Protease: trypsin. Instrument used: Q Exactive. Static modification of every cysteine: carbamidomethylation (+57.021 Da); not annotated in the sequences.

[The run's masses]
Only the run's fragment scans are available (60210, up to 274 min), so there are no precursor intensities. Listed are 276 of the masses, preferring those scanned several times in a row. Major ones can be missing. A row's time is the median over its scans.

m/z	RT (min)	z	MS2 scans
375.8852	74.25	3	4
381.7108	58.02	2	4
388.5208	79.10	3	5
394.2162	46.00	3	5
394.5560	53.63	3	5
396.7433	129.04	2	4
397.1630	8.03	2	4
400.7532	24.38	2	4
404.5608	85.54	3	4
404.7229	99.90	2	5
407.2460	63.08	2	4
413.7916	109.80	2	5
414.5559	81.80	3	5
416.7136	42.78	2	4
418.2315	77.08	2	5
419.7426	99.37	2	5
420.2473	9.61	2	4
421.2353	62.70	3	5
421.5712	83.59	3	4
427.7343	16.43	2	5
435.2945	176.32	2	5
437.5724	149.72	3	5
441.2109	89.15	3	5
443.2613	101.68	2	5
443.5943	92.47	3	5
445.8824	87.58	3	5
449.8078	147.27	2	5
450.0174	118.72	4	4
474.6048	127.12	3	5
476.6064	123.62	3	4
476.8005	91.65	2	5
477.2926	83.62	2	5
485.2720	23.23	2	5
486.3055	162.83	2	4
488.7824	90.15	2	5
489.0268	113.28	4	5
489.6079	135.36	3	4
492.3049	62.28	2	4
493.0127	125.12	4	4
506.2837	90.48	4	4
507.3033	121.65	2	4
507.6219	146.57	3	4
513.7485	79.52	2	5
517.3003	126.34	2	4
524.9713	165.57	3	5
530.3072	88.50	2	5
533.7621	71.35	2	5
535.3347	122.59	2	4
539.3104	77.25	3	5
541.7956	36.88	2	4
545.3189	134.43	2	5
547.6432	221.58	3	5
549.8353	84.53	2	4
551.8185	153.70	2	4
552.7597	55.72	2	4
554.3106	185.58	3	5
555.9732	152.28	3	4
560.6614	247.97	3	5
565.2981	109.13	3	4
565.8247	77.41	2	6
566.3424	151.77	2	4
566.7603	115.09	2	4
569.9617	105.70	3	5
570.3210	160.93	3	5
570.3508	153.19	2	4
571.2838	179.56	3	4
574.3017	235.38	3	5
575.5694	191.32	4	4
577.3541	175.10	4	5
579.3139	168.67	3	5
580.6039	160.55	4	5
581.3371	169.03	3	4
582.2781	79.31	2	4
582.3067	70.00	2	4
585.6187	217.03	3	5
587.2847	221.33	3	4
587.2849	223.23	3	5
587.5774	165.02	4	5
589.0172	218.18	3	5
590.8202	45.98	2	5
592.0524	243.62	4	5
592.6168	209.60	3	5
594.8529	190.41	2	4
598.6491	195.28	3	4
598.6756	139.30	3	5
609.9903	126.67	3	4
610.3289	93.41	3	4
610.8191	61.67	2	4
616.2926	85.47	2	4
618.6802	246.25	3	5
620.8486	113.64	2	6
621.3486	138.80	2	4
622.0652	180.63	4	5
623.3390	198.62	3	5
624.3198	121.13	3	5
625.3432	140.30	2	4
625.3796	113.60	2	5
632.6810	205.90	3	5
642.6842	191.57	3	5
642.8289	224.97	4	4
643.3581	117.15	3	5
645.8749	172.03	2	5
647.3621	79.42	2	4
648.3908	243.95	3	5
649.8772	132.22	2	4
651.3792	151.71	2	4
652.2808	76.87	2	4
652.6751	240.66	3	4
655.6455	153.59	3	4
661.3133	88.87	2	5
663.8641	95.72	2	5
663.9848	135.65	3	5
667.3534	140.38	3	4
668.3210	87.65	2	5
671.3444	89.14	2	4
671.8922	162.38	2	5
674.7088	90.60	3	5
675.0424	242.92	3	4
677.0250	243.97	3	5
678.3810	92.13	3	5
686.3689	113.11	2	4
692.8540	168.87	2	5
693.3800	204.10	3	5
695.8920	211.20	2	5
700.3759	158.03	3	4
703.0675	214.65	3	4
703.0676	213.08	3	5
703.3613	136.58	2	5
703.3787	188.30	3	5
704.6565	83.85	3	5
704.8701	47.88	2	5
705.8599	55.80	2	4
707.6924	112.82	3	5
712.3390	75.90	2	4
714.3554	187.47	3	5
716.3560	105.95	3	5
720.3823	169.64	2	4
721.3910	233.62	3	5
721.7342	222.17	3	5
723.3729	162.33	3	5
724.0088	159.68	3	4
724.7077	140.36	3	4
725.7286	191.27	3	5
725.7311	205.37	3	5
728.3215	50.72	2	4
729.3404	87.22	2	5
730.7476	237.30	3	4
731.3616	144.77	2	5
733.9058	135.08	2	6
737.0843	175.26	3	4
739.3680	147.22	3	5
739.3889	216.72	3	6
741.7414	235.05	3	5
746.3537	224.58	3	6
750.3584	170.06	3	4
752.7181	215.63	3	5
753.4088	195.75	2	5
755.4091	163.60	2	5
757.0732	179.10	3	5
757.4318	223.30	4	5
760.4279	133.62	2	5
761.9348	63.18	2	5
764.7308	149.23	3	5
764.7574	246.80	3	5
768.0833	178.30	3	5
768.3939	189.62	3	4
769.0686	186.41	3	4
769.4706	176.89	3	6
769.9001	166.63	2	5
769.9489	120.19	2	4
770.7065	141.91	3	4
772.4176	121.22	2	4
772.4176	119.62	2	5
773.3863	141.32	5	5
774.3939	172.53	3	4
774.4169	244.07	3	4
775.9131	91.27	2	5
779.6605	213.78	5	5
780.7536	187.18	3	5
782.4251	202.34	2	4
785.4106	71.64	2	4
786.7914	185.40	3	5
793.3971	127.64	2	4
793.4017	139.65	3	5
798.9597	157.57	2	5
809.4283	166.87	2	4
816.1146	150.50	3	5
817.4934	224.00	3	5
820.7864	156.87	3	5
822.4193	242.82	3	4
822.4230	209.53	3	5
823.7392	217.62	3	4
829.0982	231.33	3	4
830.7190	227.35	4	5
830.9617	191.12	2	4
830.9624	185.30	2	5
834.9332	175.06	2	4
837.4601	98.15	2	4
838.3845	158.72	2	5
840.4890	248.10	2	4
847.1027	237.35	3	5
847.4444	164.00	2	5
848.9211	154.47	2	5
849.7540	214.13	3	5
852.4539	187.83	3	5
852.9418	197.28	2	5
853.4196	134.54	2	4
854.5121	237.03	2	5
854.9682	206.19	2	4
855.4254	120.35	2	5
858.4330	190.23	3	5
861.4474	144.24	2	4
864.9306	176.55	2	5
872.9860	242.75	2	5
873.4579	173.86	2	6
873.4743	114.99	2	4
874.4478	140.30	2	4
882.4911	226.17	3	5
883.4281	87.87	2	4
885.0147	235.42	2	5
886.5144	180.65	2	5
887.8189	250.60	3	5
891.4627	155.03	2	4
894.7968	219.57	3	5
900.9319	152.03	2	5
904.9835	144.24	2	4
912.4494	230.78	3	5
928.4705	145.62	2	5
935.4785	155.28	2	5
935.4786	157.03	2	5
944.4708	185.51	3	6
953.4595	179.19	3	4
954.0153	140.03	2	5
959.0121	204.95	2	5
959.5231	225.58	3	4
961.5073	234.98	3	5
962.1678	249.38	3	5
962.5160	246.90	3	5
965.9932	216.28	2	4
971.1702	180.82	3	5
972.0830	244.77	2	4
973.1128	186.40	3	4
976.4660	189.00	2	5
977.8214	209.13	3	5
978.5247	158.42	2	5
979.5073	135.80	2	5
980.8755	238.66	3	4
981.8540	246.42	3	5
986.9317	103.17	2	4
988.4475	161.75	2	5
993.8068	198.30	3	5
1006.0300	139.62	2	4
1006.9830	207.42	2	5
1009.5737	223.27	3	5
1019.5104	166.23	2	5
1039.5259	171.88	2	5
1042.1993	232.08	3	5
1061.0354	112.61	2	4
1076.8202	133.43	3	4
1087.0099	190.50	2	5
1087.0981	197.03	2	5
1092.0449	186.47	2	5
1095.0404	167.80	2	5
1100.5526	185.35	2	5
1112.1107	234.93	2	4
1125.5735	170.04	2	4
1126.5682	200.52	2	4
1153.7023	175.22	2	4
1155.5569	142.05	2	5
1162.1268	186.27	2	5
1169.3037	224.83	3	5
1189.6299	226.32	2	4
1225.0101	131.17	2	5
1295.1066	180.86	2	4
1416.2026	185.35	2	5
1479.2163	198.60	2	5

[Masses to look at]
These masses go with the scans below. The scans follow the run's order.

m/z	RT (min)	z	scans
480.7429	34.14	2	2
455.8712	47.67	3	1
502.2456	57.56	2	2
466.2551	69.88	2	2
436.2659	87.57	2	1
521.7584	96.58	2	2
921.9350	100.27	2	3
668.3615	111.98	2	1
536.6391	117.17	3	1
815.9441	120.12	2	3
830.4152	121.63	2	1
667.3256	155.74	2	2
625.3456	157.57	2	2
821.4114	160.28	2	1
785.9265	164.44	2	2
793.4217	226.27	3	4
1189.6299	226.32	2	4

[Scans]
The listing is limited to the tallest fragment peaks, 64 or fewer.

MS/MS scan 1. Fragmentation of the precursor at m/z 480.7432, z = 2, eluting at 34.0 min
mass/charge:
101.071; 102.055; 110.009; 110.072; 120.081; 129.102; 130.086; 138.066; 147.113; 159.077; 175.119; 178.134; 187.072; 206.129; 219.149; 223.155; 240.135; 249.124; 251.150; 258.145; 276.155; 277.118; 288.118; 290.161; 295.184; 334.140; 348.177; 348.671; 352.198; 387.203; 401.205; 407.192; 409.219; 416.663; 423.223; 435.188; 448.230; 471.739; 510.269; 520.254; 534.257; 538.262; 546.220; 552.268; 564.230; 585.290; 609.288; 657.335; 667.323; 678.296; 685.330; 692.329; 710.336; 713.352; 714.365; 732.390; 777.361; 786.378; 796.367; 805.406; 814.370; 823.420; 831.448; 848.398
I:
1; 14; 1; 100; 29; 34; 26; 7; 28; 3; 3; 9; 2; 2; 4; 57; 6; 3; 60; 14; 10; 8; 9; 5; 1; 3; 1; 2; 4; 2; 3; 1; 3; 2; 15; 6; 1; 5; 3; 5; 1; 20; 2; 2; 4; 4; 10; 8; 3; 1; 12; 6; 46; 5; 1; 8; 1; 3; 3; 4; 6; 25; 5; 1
Ion assignments: 147.113: y1 | 276.155: y2 | 423.223: y3 | 552.268: y4 | 609.288: y5 | 710.336: y6 | 823.420: y7 | 251.150: b2 | 352.198: b3 | 409.219: b4 | 538.262: b5 | 685.330: b6 | 814.370: b7 | 129.102: y1-H2O | 130.086: y1-NH3 | 258.145: y2-H2O | 534.257: y4-H2O | 692.329: y6-H2O | 805.406: y7-H2O | 520.254: b5-H2O | 667.323: b6-H2O | 796.367: b7-H2O | 223.155: a2 | 510.269: a5 | 657.335: a6 | 786.378: a7 | 471.739: precursor-H2O²⁺ | 159.077: int(TG) | 187.072: int(GE) | 249.124: int(EF-CO) | 277.118: int(EF) | 288.118: int(TGE) | 334.140: int(GEF) | 401.205: int(LTGE) | 435.188: int(TGEF) | 102.055: Imm-E | 110.072: Imm-H | 120.081: Imm-F
First choice: HLTGEFEK (confidence 70%); else HITGEFEK (confidence 30%)

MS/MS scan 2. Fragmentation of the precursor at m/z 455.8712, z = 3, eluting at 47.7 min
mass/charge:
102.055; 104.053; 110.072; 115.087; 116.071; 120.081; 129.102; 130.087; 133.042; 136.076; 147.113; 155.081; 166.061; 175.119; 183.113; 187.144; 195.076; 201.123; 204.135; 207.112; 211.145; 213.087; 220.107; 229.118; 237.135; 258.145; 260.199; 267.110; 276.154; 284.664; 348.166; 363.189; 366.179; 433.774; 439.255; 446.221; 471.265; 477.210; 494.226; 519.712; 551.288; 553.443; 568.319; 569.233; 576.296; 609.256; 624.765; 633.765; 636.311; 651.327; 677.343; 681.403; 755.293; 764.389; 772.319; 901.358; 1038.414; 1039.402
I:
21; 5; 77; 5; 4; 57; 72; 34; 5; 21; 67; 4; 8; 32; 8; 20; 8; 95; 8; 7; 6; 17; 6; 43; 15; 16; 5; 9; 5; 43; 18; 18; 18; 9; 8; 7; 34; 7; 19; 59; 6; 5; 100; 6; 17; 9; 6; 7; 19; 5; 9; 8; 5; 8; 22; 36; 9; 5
Ion assignments: 147.113: y1 | 276.154: y2 | 363.189: y3 | 494.226: y4 | 609.256: y5 | 772.319: y6 | 901.358: y7 | 1038.414: y8 | 519.712: y8²⁺ | 633.765: y10²⁺ | 229.118: b2 | 129.102: y1-H2O | 130.087: y1-NH3 | 258.145: y2-H2O | 755.293: y6-NH3 | 624.765: y10-H2O²⁺ | 201.123: a2 | 237.135: int(VH) | 267.110: int(HE) | 348.166: int(EVH-H2O) | 366.179: int(EVH) | 102.055: Imm-E | 104.053: Imm-M | 110.072: Imm-H | 136.076: Imm-Y
First choice: VEVHEYDMSEK (confidence 99%)

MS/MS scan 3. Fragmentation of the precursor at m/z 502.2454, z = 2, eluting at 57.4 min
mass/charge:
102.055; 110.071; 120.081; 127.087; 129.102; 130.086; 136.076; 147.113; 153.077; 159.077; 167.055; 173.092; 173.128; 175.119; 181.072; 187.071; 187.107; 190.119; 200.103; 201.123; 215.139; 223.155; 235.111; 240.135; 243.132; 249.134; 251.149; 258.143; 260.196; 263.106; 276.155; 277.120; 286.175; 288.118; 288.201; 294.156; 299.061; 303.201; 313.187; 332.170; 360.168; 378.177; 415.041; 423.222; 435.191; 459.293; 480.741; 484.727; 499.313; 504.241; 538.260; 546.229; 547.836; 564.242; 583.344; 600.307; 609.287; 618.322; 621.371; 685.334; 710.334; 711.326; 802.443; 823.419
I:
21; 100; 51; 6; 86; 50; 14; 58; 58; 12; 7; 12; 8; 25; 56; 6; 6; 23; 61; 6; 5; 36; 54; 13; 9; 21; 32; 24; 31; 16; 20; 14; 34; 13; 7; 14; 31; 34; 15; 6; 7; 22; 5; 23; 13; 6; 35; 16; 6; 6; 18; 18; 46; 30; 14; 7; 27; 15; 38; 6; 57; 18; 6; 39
Ion assignments: 147.113: y1 | 276.155: y2 | 423.222: y3 | 609.287: y5 | 710.334: y6 | 823.419: y7 | 181.072: b1 | 294.156: b2 | 129.102: y1-H2O | 130.086: y1-NH3 | 258.143: y2-H2O | 153.077: a1 | 288.118: int(TGE) | 102.055: Imm-E | 110.071: Imm-H | 120.081: Imm-F
First choice: (carb)-HLTGEFEK (confidence 90%)

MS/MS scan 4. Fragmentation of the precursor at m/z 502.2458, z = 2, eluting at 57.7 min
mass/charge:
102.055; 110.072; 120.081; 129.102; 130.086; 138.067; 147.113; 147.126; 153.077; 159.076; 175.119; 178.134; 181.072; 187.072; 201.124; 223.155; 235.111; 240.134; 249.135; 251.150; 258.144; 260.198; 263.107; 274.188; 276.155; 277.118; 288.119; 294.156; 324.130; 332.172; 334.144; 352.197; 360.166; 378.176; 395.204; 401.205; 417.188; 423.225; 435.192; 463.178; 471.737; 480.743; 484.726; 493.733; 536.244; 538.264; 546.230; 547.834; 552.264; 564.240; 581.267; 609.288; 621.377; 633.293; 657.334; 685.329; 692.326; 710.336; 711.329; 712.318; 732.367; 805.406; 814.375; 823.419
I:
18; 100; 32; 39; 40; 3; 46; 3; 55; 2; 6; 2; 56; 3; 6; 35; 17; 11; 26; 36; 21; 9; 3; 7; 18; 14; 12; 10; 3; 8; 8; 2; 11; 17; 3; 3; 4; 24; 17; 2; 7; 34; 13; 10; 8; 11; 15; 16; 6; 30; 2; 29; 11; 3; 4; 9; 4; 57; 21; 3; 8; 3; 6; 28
The same precursor as scan 3 and at about the same time. Shared peaks include scan 3's b1, b2, y1, y2, y3, y5, y6 and y7.
Ion assignments: 147.113: y1 | 276.155: y2 | 423.225: y3 | 552.264: y4 | 609.288: y5 | 710.336: y6 | 823.419: y7 | 181.072: b1 | 294.156: b2 | 395.204: b3 | 581.267: b5 | 129.102: y1-H2O | 130.086: y1-NH3 | 258.144: y2-H2O | 692.326: y6-H2O | 805.406: y7-H2O | 153.077: a1 | 493.733: precursor-NH3²⁺ | 159.076: int(TG) | 187.072: int(GE) | 277.118: int(EF) | 288.119: int(TGE) | 401.205: int(LTGE) | 102.055: Imm-E | 110.072: Imm-H | 120.081: Imm-F
First choice: (carb)-HLTGEFEK (confidence 90%)

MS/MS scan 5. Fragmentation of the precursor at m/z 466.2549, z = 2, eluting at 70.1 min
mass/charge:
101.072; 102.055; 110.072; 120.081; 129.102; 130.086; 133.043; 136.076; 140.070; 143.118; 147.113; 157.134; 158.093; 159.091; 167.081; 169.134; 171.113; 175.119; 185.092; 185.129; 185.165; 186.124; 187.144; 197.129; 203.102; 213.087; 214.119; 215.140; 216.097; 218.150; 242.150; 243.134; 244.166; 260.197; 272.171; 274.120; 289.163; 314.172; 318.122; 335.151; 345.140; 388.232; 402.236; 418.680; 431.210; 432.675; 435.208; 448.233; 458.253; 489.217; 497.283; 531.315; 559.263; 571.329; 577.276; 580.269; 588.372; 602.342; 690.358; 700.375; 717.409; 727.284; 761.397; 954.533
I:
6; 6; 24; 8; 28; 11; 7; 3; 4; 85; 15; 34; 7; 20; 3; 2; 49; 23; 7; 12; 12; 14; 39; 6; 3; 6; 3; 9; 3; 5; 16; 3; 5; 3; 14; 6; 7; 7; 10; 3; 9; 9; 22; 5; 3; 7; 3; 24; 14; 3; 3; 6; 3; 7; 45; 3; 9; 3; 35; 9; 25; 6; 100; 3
Ion assignments: 175.119: y1 | 335.151: y2 | 448.233: y3 | 577.276: y4 | 690.358: y5 | 761.397: y6 | 171.113: b2 | 242.150: b3 | 158.093: y1-NH3 | 318.122: y2-NH3 | 431.210: y3-NH3 | 559.263: y4-H2O | 143.118: a2 | 157.134: int(AL-CO) | 185.129: int(AL) | 215.140: int(LE-CO) | 243.134: int(LE) | 274.120: int(LC) | 314.172: int(ALE) | 102.055: Imm-E | 133.043: Imm-C(cam)
First choice: AVALELCR (confidence 99%)

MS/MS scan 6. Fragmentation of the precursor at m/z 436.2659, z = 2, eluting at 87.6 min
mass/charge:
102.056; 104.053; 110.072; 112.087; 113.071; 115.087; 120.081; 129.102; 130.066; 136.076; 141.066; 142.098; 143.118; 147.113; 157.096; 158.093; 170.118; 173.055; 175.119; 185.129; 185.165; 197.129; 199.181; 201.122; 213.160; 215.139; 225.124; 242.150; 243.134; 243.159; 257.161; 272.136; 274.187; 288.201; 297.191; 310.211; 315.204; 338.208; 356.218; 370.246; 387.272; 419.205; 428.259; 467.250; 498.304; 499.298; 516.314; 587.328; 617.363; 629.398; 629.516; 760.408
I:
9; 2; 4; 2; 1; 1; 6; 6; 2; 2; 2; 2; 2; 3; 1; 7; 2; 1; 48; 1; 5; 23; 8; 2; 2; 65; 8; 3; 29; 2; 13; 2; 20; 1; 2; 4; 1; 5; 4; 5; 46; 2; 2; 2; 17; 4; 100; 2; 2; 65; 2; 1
Ion assignments: 175.119: y1 | 274.187: y2 | 387.272: y3 | 516.314: y4 | 629.398: y5 | 315.204: y5²⁺ | 243.134: b2 | 356.218: b3 | 158.093: y1-NH3 | 257.161: y2-NH3 | 370.246: y3-NH3 | 498.304: y4-H2O | 225.124: b2-H2O | 338.208: b3-H2O | 467.250: b4-H2O | 102.056: a1 | 215.139: a2 | 185.165: int(IV-CO) | 213.160: int(IV) | 112.087: Imm-R-NH3
First choice: ELIEIVR (confidence 70%); else ELLEIVR (confidence 10%)

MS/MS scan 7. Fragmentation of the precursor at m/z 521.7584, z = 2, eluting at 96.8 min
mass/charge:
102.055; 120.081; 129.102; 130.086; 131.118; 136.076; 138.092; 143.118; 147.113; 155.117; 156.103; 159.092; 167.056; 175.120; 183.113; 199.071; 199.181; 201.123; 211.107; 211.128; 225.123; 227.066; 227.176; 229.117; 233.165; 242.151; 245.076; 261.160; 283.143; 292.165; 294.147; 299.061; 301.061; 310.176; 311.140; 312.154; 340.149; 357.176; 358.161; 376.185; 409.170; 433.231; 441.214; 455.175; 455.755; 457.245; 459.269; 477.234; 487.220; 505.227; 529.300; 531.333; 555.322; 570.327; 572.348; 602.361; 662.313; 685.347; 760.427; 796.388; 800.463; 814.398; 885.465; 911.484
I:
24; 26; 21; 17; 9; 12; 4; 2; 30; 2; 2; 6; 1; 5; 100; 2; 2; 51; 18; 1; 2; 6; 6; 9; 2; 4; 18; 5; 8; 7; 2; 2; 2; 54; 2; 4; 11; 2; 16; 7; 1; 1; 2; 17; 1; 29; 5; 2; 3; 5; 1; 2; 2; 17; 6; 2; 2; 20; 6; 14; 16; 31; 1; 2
Ion assignments: 147.113: y1 | 310.176: y2 | 457.245: y3 | 570.327: y4 | 685.347: y5 | 814.398: y6 | 229.117: b2 | 358.161: b3 | 129.102: y1-H2O | 130.086: y1-NH3 | 292.165: y2-H2O | 796.388: y6-H2O | 211.107: b2-H2O | 340.149: b3-H2O | 455.175: b4-H2O | 102.055: a1 | 201.123: a2 | 227.066: int(ED-H2O) | 233.165: int(LF-CO) | 245.076: int(ED) | 261.160: int(LF) | 283.143: int(FY-CO) | 311.140: int(FY) | 376.185: int(DLF) | 505.227: int(EDLF) | 120.081: Imm-F | 136.076: Imm-Y
First choice: EVEDLFYK (confidence 99%)

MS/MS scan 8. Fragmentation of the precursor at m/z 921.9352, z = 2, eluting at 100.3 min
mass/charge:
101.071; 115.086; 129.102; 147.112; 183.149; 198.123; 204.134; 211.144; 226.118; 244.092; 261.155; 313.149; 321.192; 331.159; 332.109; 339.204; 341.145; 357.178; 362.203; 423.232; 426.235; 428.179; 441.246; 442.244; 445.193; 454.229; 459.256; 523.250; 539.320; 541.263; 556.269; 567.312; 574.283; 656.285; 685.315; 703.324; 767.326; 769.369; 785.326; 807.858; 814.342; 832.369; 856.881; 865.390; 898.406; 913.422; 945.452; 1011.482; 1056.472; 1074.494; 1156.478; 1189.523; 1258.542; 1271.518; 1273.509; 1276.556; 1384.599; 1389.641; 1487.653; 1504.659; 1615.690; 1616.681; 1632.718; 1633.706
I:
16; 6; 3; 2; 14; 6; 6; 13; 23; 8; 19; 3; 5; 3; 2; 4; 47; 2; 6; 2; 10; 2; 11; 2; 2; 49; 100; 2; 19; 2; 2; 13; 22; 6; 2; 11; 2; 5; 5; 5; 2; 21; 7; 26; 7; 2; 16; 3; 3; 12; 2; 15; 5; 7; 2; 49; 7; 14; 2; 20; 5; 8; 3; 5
Ion assignments: 147.112: y1 | 204.134: y2 | 261.155: y3 | 362.203: y4 | 459.256: y5 | 574.283: y6 | 703.324: y7 | 832.369: y8 | 945.452: y9 | 1074.494: y10 | 1189.523: y11 | 1276.556: y12 | 1389.641: y13 | 1504.659: y14 | 1632.718: y15 | 865.390: y16²⁺ | 211.144: b2 | 339.204: b3 | 454.229: b4 | 567.312: b5 | 769.369: b7 | 898.406: b8 | 1384.599: b12 | 129.102: y1-H2O | 441.246: y5-H2O | 556.269: y6-H2O | 685.315: y7-H2O | 1056.472: y10-H2O | 1258.542: y12-H2O | 1615.690: y15-NH3 | 807.858: y15-H2O²⁺ | 856.881: y16-NH3²⁺ | 321.192: b3-H2O | 183.149: a2 | 426.235: a4 | 539.320: a5 | 913.422: precursor-NH3²⁺ | 198.123: int(PQ-CO) | 226.118: int(PQ) | 244.092: int(QD) | 313.149: int(PTGG) | 332.109: int(SDE) | 341.145: int(PQD) | 357.178: int(QDL) | 445.193: int(LSDE) | 541.263: int(PQDLS) | 656.285: int(PQDLSD) | 101.071: Imm-Q | 1616.681: y15-NH3 isotope
First choice: LPQDLSDEIEEDPTGGK (confidence 99%)

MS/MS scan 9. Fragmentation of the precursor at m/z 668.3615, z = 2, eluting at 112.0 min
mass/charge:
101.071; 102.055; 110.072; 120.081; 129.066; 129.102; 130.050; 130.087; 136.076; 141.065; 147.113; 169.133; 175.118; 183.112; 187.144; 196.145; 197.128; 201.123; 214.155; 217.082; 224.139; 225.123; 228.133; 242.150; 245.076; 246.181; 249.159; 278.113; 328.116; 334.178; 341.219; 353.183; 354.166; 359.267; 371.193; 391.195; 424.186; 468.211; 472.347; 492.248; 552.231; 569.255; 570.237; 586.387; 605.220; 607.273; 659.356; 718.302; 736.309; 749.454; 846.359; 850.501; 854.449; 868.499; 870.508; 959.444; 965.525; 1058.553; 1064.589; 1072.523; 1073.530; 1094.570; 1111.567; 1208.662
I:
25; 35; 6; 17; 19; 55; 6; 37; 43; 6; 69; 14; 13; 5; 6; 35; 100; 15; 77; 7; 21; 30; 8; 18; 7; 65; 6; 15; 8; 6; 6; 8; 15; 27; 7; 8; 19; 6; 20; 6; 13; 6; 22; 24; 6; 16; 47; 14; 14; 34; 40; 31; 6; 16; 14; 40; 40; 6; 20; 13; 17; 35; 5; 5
Ion assignments: 147.113: y1 | 246.181: y2 | 359.267: y3 | 472.347: y4 | 586.387: y5 | 749.454: y6 | 850.501: y7 | 965.525: y8 | 1094.570: y9 | 242.150: b2 | 371.193: b3 | 129.102: y1-H2O | 130.087: y1-NH3 | 224.139: b2-H2O | 225.123: b2-NH3 | 353.183: b3-H2O | 354.166: b3-NH3 | 468.211: b4-H2O | 569.255: b5-H2O | 570.237: b5-NH3 | 846.359: b7-H2O | 959.444: b8-H2O | 1072.523: b9-H2O | 101.071: a1 | 214.155: a2 | 659.356: precursor-H2O²⁺ | 217.082: int(DT) | 228.133: int(NL) | 245.076: int(ED) | 278.113: int(YN) | 341.219: int(NLI) | 391.195: int(YNL) | 492.248: int(TYNL) | 102.055: Imm-E | 136.076: Imm-Y | 1073.530: b9-H2O isotope
First choice: QLEDTYNLIVK (confidence 99%)

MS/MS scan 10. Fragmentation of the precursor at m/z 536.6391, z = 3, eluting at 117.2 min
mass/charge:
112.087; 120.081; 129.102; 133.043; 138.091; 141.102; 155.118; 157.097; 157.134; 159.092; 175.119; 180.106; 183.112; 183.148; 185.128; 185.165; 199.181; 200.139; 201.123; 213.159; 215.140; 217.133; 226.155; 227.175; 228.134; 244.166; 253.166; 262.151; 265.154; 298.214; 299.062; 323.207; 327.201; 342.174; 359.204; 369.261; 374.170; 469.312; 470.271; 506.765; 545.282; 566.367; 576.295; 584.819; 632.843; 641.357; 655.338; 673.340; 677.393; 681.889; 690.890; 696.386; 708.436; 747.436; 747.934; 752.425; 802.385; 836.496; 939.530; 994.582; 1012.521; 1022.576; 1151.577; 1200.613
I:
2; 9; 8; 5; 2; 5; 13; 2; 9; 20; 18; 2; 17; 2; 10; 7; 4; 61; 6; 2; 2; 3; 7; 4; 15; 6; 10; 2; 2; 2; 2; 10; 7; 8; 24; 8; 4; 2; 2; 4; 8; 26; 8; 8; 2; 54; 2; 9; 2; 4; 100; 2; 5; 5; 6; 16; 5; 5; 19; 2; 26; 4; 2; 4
Ion assignments: 175.119: y1 | 262.151: y2 | 359.204: y3 | 180.106: y3²⁺ | 545.282: y4 | 673.340: y5 | 690.890: y11²⁺ | 747.436: y12²⁺ | 228.134: b2 | 342.174: y3-NH3 | 681.889: y11-H2O²⁺ | 323.207: b3-H2O | 200.139: a2 | 199.181: int(LI-CO) | 227.175: int(LI) | 112.087: Imm-R-NH3 | 159.092: Imm-W | 747.934: y12²⁺ isotope
First choice: NLIIRPIDQWPSR (confidence 99%)

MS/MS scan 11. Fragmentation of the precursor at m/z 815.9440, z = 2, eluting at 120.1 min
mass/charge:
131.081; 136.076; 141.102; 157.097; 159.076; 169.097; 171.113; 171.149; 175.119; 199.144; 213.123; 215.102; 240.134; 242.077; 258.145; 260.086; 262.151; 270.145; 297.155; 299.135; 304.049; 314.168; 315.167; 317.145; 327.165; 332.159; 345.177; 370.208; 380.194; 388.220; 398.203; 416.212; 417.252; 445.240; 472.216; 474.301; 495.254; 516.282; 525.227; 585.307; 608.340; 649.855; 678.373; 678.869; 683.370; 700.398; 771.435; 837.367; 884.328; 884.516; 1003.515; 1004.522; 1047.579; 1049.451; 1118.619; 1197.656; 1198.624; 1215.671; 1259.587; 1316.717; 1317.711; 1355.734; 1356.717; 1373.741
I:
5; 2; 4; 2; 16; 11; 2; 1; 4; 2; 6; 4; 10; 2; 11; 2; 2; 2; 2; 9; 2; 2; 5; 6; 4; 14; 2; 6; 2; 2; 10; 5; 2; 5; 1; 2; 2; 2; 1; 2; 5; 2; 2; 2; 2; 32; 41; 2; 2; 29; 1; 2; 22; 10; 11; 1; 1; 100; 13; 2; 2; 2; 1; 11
Ion assignments: 175.119: y1 | 262.151: y2 | 474.301: y4 | 700.398: y6 | 771.435: y7 | 884.516: y8 | 1047.579: y9 | 1118.619: y10 | 1215.671: y11 | 608.340: y11²⁺ | 1316.717: y12 | 1373.741: y13 | 159.076: b2 | 258.145: b3 | 315.167: b4 | 416.212: b5 | 683.370: y6-NH3 | 1197.656: y11-H2O | 649.855: y12-H2O²⁺ | 1355.734: y13-H2O | 1356.717: y13-NH3 | 678.373: y13-H2O²⁺ | 678.869: y13-NH3²⁺ | 240.134: b3-H2O | 297.155: b4-H2O | 398.203: b5-H2O | 495.254: b6-H2O | 131.081: a2 | 388.220: a5 | 141.102: int(PA-CO) | 157.097: int(VG) | 169.097: int(PA) | 171.113: int(AV) | 270.145: int(TPA) | 327.165: int(GTPA) | 332.159: int(PAY) | 516.282: int(PAYIA) | 136.076: Imm-Y | 1317.711: y12 isotope
First choice: SAVGTPAYIAPEVLSR (confidence 99%)

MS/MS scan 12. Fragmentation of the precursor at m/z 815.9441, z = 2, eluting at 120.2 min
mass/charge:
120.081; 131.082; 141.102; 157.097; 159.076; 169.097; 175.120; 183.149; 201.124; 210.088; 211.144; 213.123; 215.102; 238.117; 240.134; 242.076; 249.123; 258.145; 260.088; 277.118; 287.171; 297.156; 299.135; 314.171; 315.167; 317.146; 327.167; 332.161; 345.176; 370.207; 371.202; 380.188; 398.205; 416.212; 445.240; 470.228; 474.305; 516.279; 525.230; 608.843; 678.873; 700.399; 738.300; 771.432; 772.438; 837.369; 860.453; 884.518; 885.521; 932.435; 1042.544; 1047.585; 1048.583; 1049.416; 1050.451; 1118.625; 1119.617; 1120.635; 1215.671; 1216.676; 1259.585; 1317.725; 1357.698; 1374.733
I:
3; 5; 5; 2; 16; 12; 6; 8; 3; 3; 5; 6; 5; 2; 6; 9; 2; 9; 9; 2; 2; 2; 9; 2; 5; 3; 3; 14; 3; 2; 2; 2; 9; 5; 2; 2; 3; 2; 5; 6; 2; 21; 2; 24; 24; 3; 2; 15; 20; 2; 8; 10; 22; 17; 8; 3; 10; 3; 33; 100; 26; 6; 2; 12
Same precursor as scan 11 and at about the same time. Shared peaks include scan 11's y1, y4, y6, y7, y8, y9, y10 and y11.
Ion assignments: 175.120: y1 | 474.305: y4 | 700.399: y6 | 771.432: y7 | 884.518: y8 | 1047.585: y9 | 1118.625: y10 | 1215.671: y11 | 772.438: y15²⁺ | 159.076: b2 | 258.145: b3 | 315.167: b4 | 416.212: b5 | 860.453: b9 | 678.873: y13-NH3²⁺ | 240.134: b3-H2O | 297.156: b4-H2O | 398.205: b5-H2O | 131.082: a2 | 287.171: a4 | 327.167: int(GTPA) | 332.161: int(PAY) | 516.279: int(PAYIA)
First choice: SAVGTPAYIAPEVLSR (confidence 99%)

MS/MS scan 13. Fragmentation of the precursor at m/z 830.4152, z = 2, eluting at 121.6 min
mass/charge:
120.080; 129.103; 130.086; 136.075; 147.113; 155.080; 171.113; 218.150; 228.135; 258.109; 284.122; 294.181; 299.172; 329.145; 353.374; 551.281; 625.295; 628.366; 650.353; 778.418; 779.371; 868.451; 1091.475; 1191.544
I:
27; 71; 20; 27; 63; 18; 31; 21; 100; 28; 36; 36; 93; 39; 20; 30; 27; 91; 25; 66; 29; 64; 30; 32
Ion assignments: no assignments
First choice: no reliable match

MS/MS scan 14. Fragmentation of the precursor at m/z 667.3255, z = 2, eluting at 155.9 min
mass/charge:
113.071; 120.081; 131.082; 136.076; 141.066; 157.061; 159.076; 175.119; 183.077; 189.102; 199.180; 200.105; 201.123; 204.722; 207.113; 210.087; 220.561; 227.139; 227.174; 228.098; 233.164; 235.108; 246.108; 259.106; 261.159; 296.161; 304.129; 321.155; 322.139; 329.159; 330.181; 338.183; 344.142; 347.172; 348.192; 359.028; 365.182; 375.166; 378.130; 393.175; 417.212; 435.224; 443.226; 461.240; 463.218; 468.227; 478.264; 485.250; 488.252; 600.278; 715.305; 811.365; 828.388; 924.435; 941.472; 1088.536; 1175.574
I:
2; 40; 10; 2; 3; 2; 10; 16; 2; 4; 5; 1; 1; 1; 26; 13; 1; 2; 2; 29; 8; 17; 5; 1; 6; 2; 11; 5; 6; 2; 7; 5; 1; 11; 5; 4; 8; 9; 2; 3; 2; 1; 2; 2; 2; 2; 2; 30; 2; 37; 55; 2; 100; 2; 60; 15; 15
Ion assignments: 175.119: y1 | 338.183: y2 | 485.250: y3 | 600.278: y4 | 715.305: y5 | 828.388: y6 | 941.472: y7 | 1088.536: y8 | 1175.574: y9 | 159.076: b2 | 246.108: b3 | 393.175: b4 | 321.155: y2-NH3 | 468.227: y3-NH3 | 811.365: y6-NH3 | 141.066: b2-H2O | 228.098: b3-H2O | 375.166: b4-H2O | 488.252: b5-H2O | 131.082: a2 | 365.182: a4 | 199.180: int(LL-CO) | 207.113: int(SF-CO) | 227.174: int(LL) | 233.164: int(FL-CO) | 235.108: int(SF) | 261.159: int(FL) | 304.129: int(SSF-H2O) | 322.139: int(SSF) | 330.181: int(SFL-H2O) | 344.142: int(LDD) | 348.192: int(SFL) | 378.130: int(DDF) | 435.224: int(SSFL) | 120.081: Imm-F | 136.076: Imm-Y
First choice: ASSFLLDDFYR (confidence 99%)

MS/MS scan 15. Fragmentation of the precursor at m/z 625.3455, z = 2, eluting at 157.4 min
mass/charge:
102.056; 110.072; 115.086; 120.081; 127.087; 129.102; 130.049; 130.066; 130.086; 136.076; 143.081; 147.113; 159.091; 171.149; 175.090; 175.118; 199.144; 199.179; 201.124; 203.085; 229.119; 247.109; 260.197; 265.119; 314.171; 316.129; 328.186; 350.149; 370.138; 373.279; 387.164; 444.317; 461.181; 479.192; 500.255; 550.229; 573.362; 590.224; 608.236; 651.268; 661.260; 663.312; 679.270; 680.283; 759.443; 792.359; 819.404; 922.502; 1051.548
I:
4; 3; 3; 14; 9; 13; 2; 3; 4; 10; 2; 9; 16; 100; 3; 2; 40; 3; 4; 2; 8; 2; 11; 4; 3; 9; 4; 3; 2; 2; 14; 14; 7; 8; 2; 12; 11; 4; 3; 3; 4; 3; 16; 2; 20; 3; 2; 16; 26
Ion assignments: 147.113: y1 | 260.197: y2 | 373.279: y3 | 444.317: y4 | 573.362: y5 | 759.443: y6 | 922.502: y7 | 1051.548: y8 | 199.144: b2 | 328.186: b3 | 129.102: y1-H2O | 130.086: y1-NH3 | 171.149: a2 | 201.124: int(VE-CO) | 229.119: int(VE) | 314.171: int(EAI) | 316.129: int(WE) | 350.149: int(YW) | 387.164: int(WEA) | 461.181: int(EYW-H2O) | 479.192: int(EYW) | 550.229: int(YWEA) | 608.236: int(EYWE) | 102.056: Imm-E | 136.076: Imm-Y | 159.091: Imm-W
First choice: VVEYWEAILK (confidence 99%)

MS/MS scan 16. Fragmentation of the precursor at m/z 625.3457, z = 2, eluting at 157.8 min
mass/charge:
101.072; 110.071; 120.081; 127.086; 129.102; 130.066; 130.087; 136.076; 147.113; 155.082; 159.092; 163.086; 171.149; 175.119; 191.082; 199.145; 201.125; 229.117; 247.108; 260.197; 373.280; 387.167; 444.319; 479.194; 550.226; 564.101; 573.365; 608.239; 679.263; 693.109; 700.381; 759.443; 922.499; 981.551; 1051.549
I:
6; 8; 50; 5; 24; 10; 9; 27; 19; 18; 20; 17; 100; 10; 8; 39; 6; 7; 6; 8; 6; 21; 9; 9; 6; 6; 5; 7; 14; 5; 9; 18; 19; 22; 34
The same precursor as scan 15 and at about the same time. Shared peaks include scan 15's y1, y2, y3, y4, y5, y6, y7 and y8.
Ion assignments: 147.113: y1 | 260.197: y2 | 373.280: y3 | 444.319: y4 | 573.365: y5 | 759.443: y6 | 922.499: y7 | 1051.549: y8 | 199.145: b2 | 129.102: y1-H2O | 130.087: y1-NH3 | 171.149: a2 | 201.125: int(VE-CO) | 229.117: int(VE) | 387.167: int(WEA) | 479.194: int(EYW) | 608.239: int(EYWE) | 136.076: Imm-Y | 159.092: Imm-W
First choice: VVEYWEAILK (confidence 99%)

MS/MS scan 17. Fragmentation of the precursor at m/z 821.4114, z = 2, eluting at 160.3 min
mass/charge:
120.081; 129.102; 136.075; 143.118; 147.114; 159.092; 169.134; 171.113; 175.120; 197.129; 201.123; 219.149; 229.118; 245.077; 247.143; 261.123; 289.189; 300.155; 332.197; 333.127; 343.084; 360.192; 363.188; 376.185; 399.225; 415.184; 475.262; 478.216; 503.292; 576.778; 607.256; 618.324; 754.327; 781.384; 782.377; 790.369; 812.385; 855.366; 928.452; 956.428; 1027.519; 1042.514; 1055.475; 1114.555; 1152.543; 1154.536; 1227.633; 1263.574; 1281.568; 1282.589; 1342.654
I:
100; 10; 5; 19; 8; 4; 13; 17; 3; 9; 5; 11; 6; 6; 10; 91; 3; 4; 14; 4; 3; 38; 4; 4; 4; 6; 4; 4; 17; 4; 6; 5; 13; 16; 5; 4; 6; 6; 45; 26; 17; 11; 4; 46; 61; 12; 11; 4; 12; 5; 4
Ion assignments: 175.120: y1 | 503.292: y4 | 618.324: y5 | 781.384: y6 | 928.452: y7 | 1027.519: y8 | 1114.555: y9 | 1227.633: y10 | 1342.654: y11 | 171.113: b2 | 300.155: b3 | 415.184: b4 | 143.118: a2 | 201.123: int(LS) | 219.149: int(VF-CO) | 229.118: int(DL) | 245.077: int(ED) | 247.143: int(VF) | 120.081: Imm-F | 136.075: Imm-Y
First choice: GLEDLSVFYDQTVR (confidence 99%)

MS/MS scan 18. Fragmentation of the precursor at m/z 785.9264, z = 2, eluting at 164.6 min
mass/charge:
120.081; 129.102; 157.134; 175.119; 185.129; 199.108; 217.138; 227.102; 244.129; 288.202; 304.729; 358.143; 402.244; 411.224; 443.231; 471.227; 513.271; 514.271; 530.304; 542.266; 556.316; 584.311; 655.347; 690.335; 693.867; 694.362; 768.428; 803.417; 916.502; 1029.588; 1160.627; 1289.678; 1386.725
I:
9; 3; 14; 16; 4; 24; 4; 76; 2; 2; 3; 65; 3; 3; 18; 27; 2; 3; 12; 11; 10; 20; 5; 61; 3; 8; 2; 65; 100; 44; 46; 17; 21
Ion assignments: no assignments
First choice: not identified

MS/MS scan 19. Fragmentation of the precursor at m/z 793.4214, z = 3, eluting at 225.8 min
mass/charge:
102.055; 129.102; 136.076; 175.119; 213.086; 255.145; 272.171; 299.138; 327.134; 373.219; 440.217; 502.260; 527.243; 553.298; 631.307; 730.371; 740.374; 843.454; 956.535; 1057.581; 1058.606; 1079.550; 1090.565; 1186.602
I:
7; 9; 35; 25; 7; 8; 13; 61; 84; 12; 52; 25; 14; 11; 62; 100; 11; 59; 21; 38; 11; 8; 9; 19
Ion assignments: no assignments
First choice: unidentified

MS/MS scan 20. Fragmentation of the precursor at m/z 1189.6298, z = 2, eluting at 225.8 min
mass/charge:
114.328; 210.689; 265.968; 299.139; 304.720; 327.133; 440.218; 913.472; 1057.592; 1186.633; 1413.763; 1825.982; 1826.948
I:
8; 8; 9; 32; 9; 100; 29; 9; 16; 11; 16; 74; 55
Ion assignments: 1057.592: y9 | 1186.633: y10 | 1413.763: y12 | 1825.982: y16 | 913.472: y16²⁺ | 327.133: b2 | 440.218: b3 | 299.139: a2
First choice: YYILPDSLNLETLLVED(me)TPR (confidence 25%); else YYILPDSLNLETLLVE(me)DTPR (confidence 10%)

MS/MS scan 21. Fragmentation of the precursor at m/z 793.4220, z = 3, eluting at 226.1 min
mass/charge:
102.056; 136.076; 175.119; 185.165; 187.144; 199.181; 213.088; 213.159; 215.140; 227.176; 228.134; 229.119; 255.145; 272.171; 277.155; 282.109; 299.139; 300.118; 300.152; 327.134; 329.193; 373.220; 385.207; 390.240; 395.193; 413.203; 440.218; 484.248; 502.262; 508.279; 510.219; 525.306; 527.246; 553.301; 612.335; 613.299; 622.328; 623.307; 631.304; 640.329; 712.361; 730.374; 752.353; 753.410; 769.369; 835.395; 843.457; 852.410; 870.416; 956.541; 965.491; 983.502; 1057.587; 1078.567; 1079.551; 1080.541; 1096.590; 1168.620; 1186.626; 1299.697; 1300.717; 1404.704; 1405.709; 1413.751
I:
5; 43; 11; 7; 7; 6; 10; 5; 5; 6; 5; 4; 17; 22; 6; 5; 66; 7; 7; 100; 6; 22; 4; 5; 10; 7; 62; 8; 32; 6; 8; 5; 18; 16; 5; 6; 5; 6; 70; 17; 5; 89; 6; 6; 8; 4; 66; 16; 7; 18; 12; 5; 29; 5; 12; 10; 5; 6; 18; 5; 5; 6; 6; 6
Ion assignments: no assignments
First choice: no reliable match

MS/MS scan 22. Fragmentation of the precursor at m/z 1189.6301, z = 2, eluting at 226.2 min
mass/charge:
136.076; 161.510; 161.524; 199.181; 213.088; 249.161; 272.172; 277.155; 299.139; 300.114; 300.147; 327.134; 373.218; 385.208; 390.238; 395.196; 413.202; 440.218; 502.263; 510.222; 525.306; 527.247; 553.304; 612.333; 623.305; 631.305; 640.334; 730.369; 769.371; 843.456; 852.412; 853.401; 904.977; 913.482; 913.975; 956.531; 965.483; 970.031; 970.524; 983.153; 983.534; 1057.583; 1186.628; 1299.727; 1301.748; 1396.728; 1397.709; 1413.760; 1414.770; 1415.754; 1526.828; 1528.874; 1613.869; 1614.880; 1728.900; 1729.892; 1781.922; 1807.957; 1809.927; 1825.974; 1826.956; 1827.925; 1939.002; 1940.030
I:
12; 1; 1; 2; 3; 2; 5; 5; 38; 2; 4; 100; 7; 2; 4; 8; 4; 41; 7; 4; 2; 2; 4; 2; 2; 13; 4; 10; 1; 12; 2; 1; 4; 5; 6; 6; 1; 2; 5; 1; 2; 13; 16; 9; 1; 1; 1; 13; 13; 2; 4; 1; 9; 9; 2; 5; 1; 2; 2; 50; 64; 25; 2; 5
Ion assignments: no assignments
First choice: no confident match

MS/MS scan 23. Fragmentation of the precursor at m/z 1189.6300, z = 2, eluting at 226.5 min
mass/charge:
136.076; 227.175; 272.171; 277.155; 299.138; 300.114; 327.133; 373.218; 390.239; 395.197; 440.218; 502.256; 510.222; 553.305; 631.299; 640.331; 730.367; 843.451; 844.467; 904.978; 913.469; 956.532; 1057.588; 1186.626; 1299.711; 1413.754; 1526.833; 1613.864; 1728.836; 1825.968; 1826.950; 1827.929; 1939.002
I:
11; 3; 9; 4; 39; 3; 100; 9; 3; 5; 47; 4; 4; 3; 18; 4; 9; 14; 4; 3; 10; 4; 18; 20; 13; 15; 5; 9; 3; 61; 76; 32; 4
Ion assignments: no assignments
First choice: unidentified

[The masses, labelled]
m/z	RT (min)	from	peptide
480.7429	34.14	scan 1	HLTGEFEK (I or L uncertain)
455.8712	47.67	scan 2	VEVHEYDMSEK
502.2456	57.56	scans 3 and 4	(carb)-HLTGEFEK
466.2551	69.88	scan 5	AVALELCR
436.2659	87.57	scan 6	ELIEIVR (uncertain)
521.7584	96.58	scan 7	EVEDLFYK
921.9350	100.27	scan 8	LPQDLSDEIEEDPTGGK
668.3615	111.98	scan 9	QLEDTYNLIVK
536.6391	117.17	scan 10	NLIIRPIDQWPSR
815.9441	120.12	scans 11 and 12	SAVGTPAYIAPEVLSR
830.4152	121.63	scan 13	unlabelled
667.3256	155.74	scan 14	ASSFLLDDFYR
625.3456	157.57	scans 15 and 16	VVEYWEAILK
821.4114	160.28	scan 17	GLEDLSVFYDQTVR
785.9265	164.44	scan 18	unlabelled
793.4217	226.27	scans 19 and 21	unlabelled
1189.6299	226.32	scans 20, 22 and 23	YYILPDSLNLETLLVED(me)TPR (only a guess)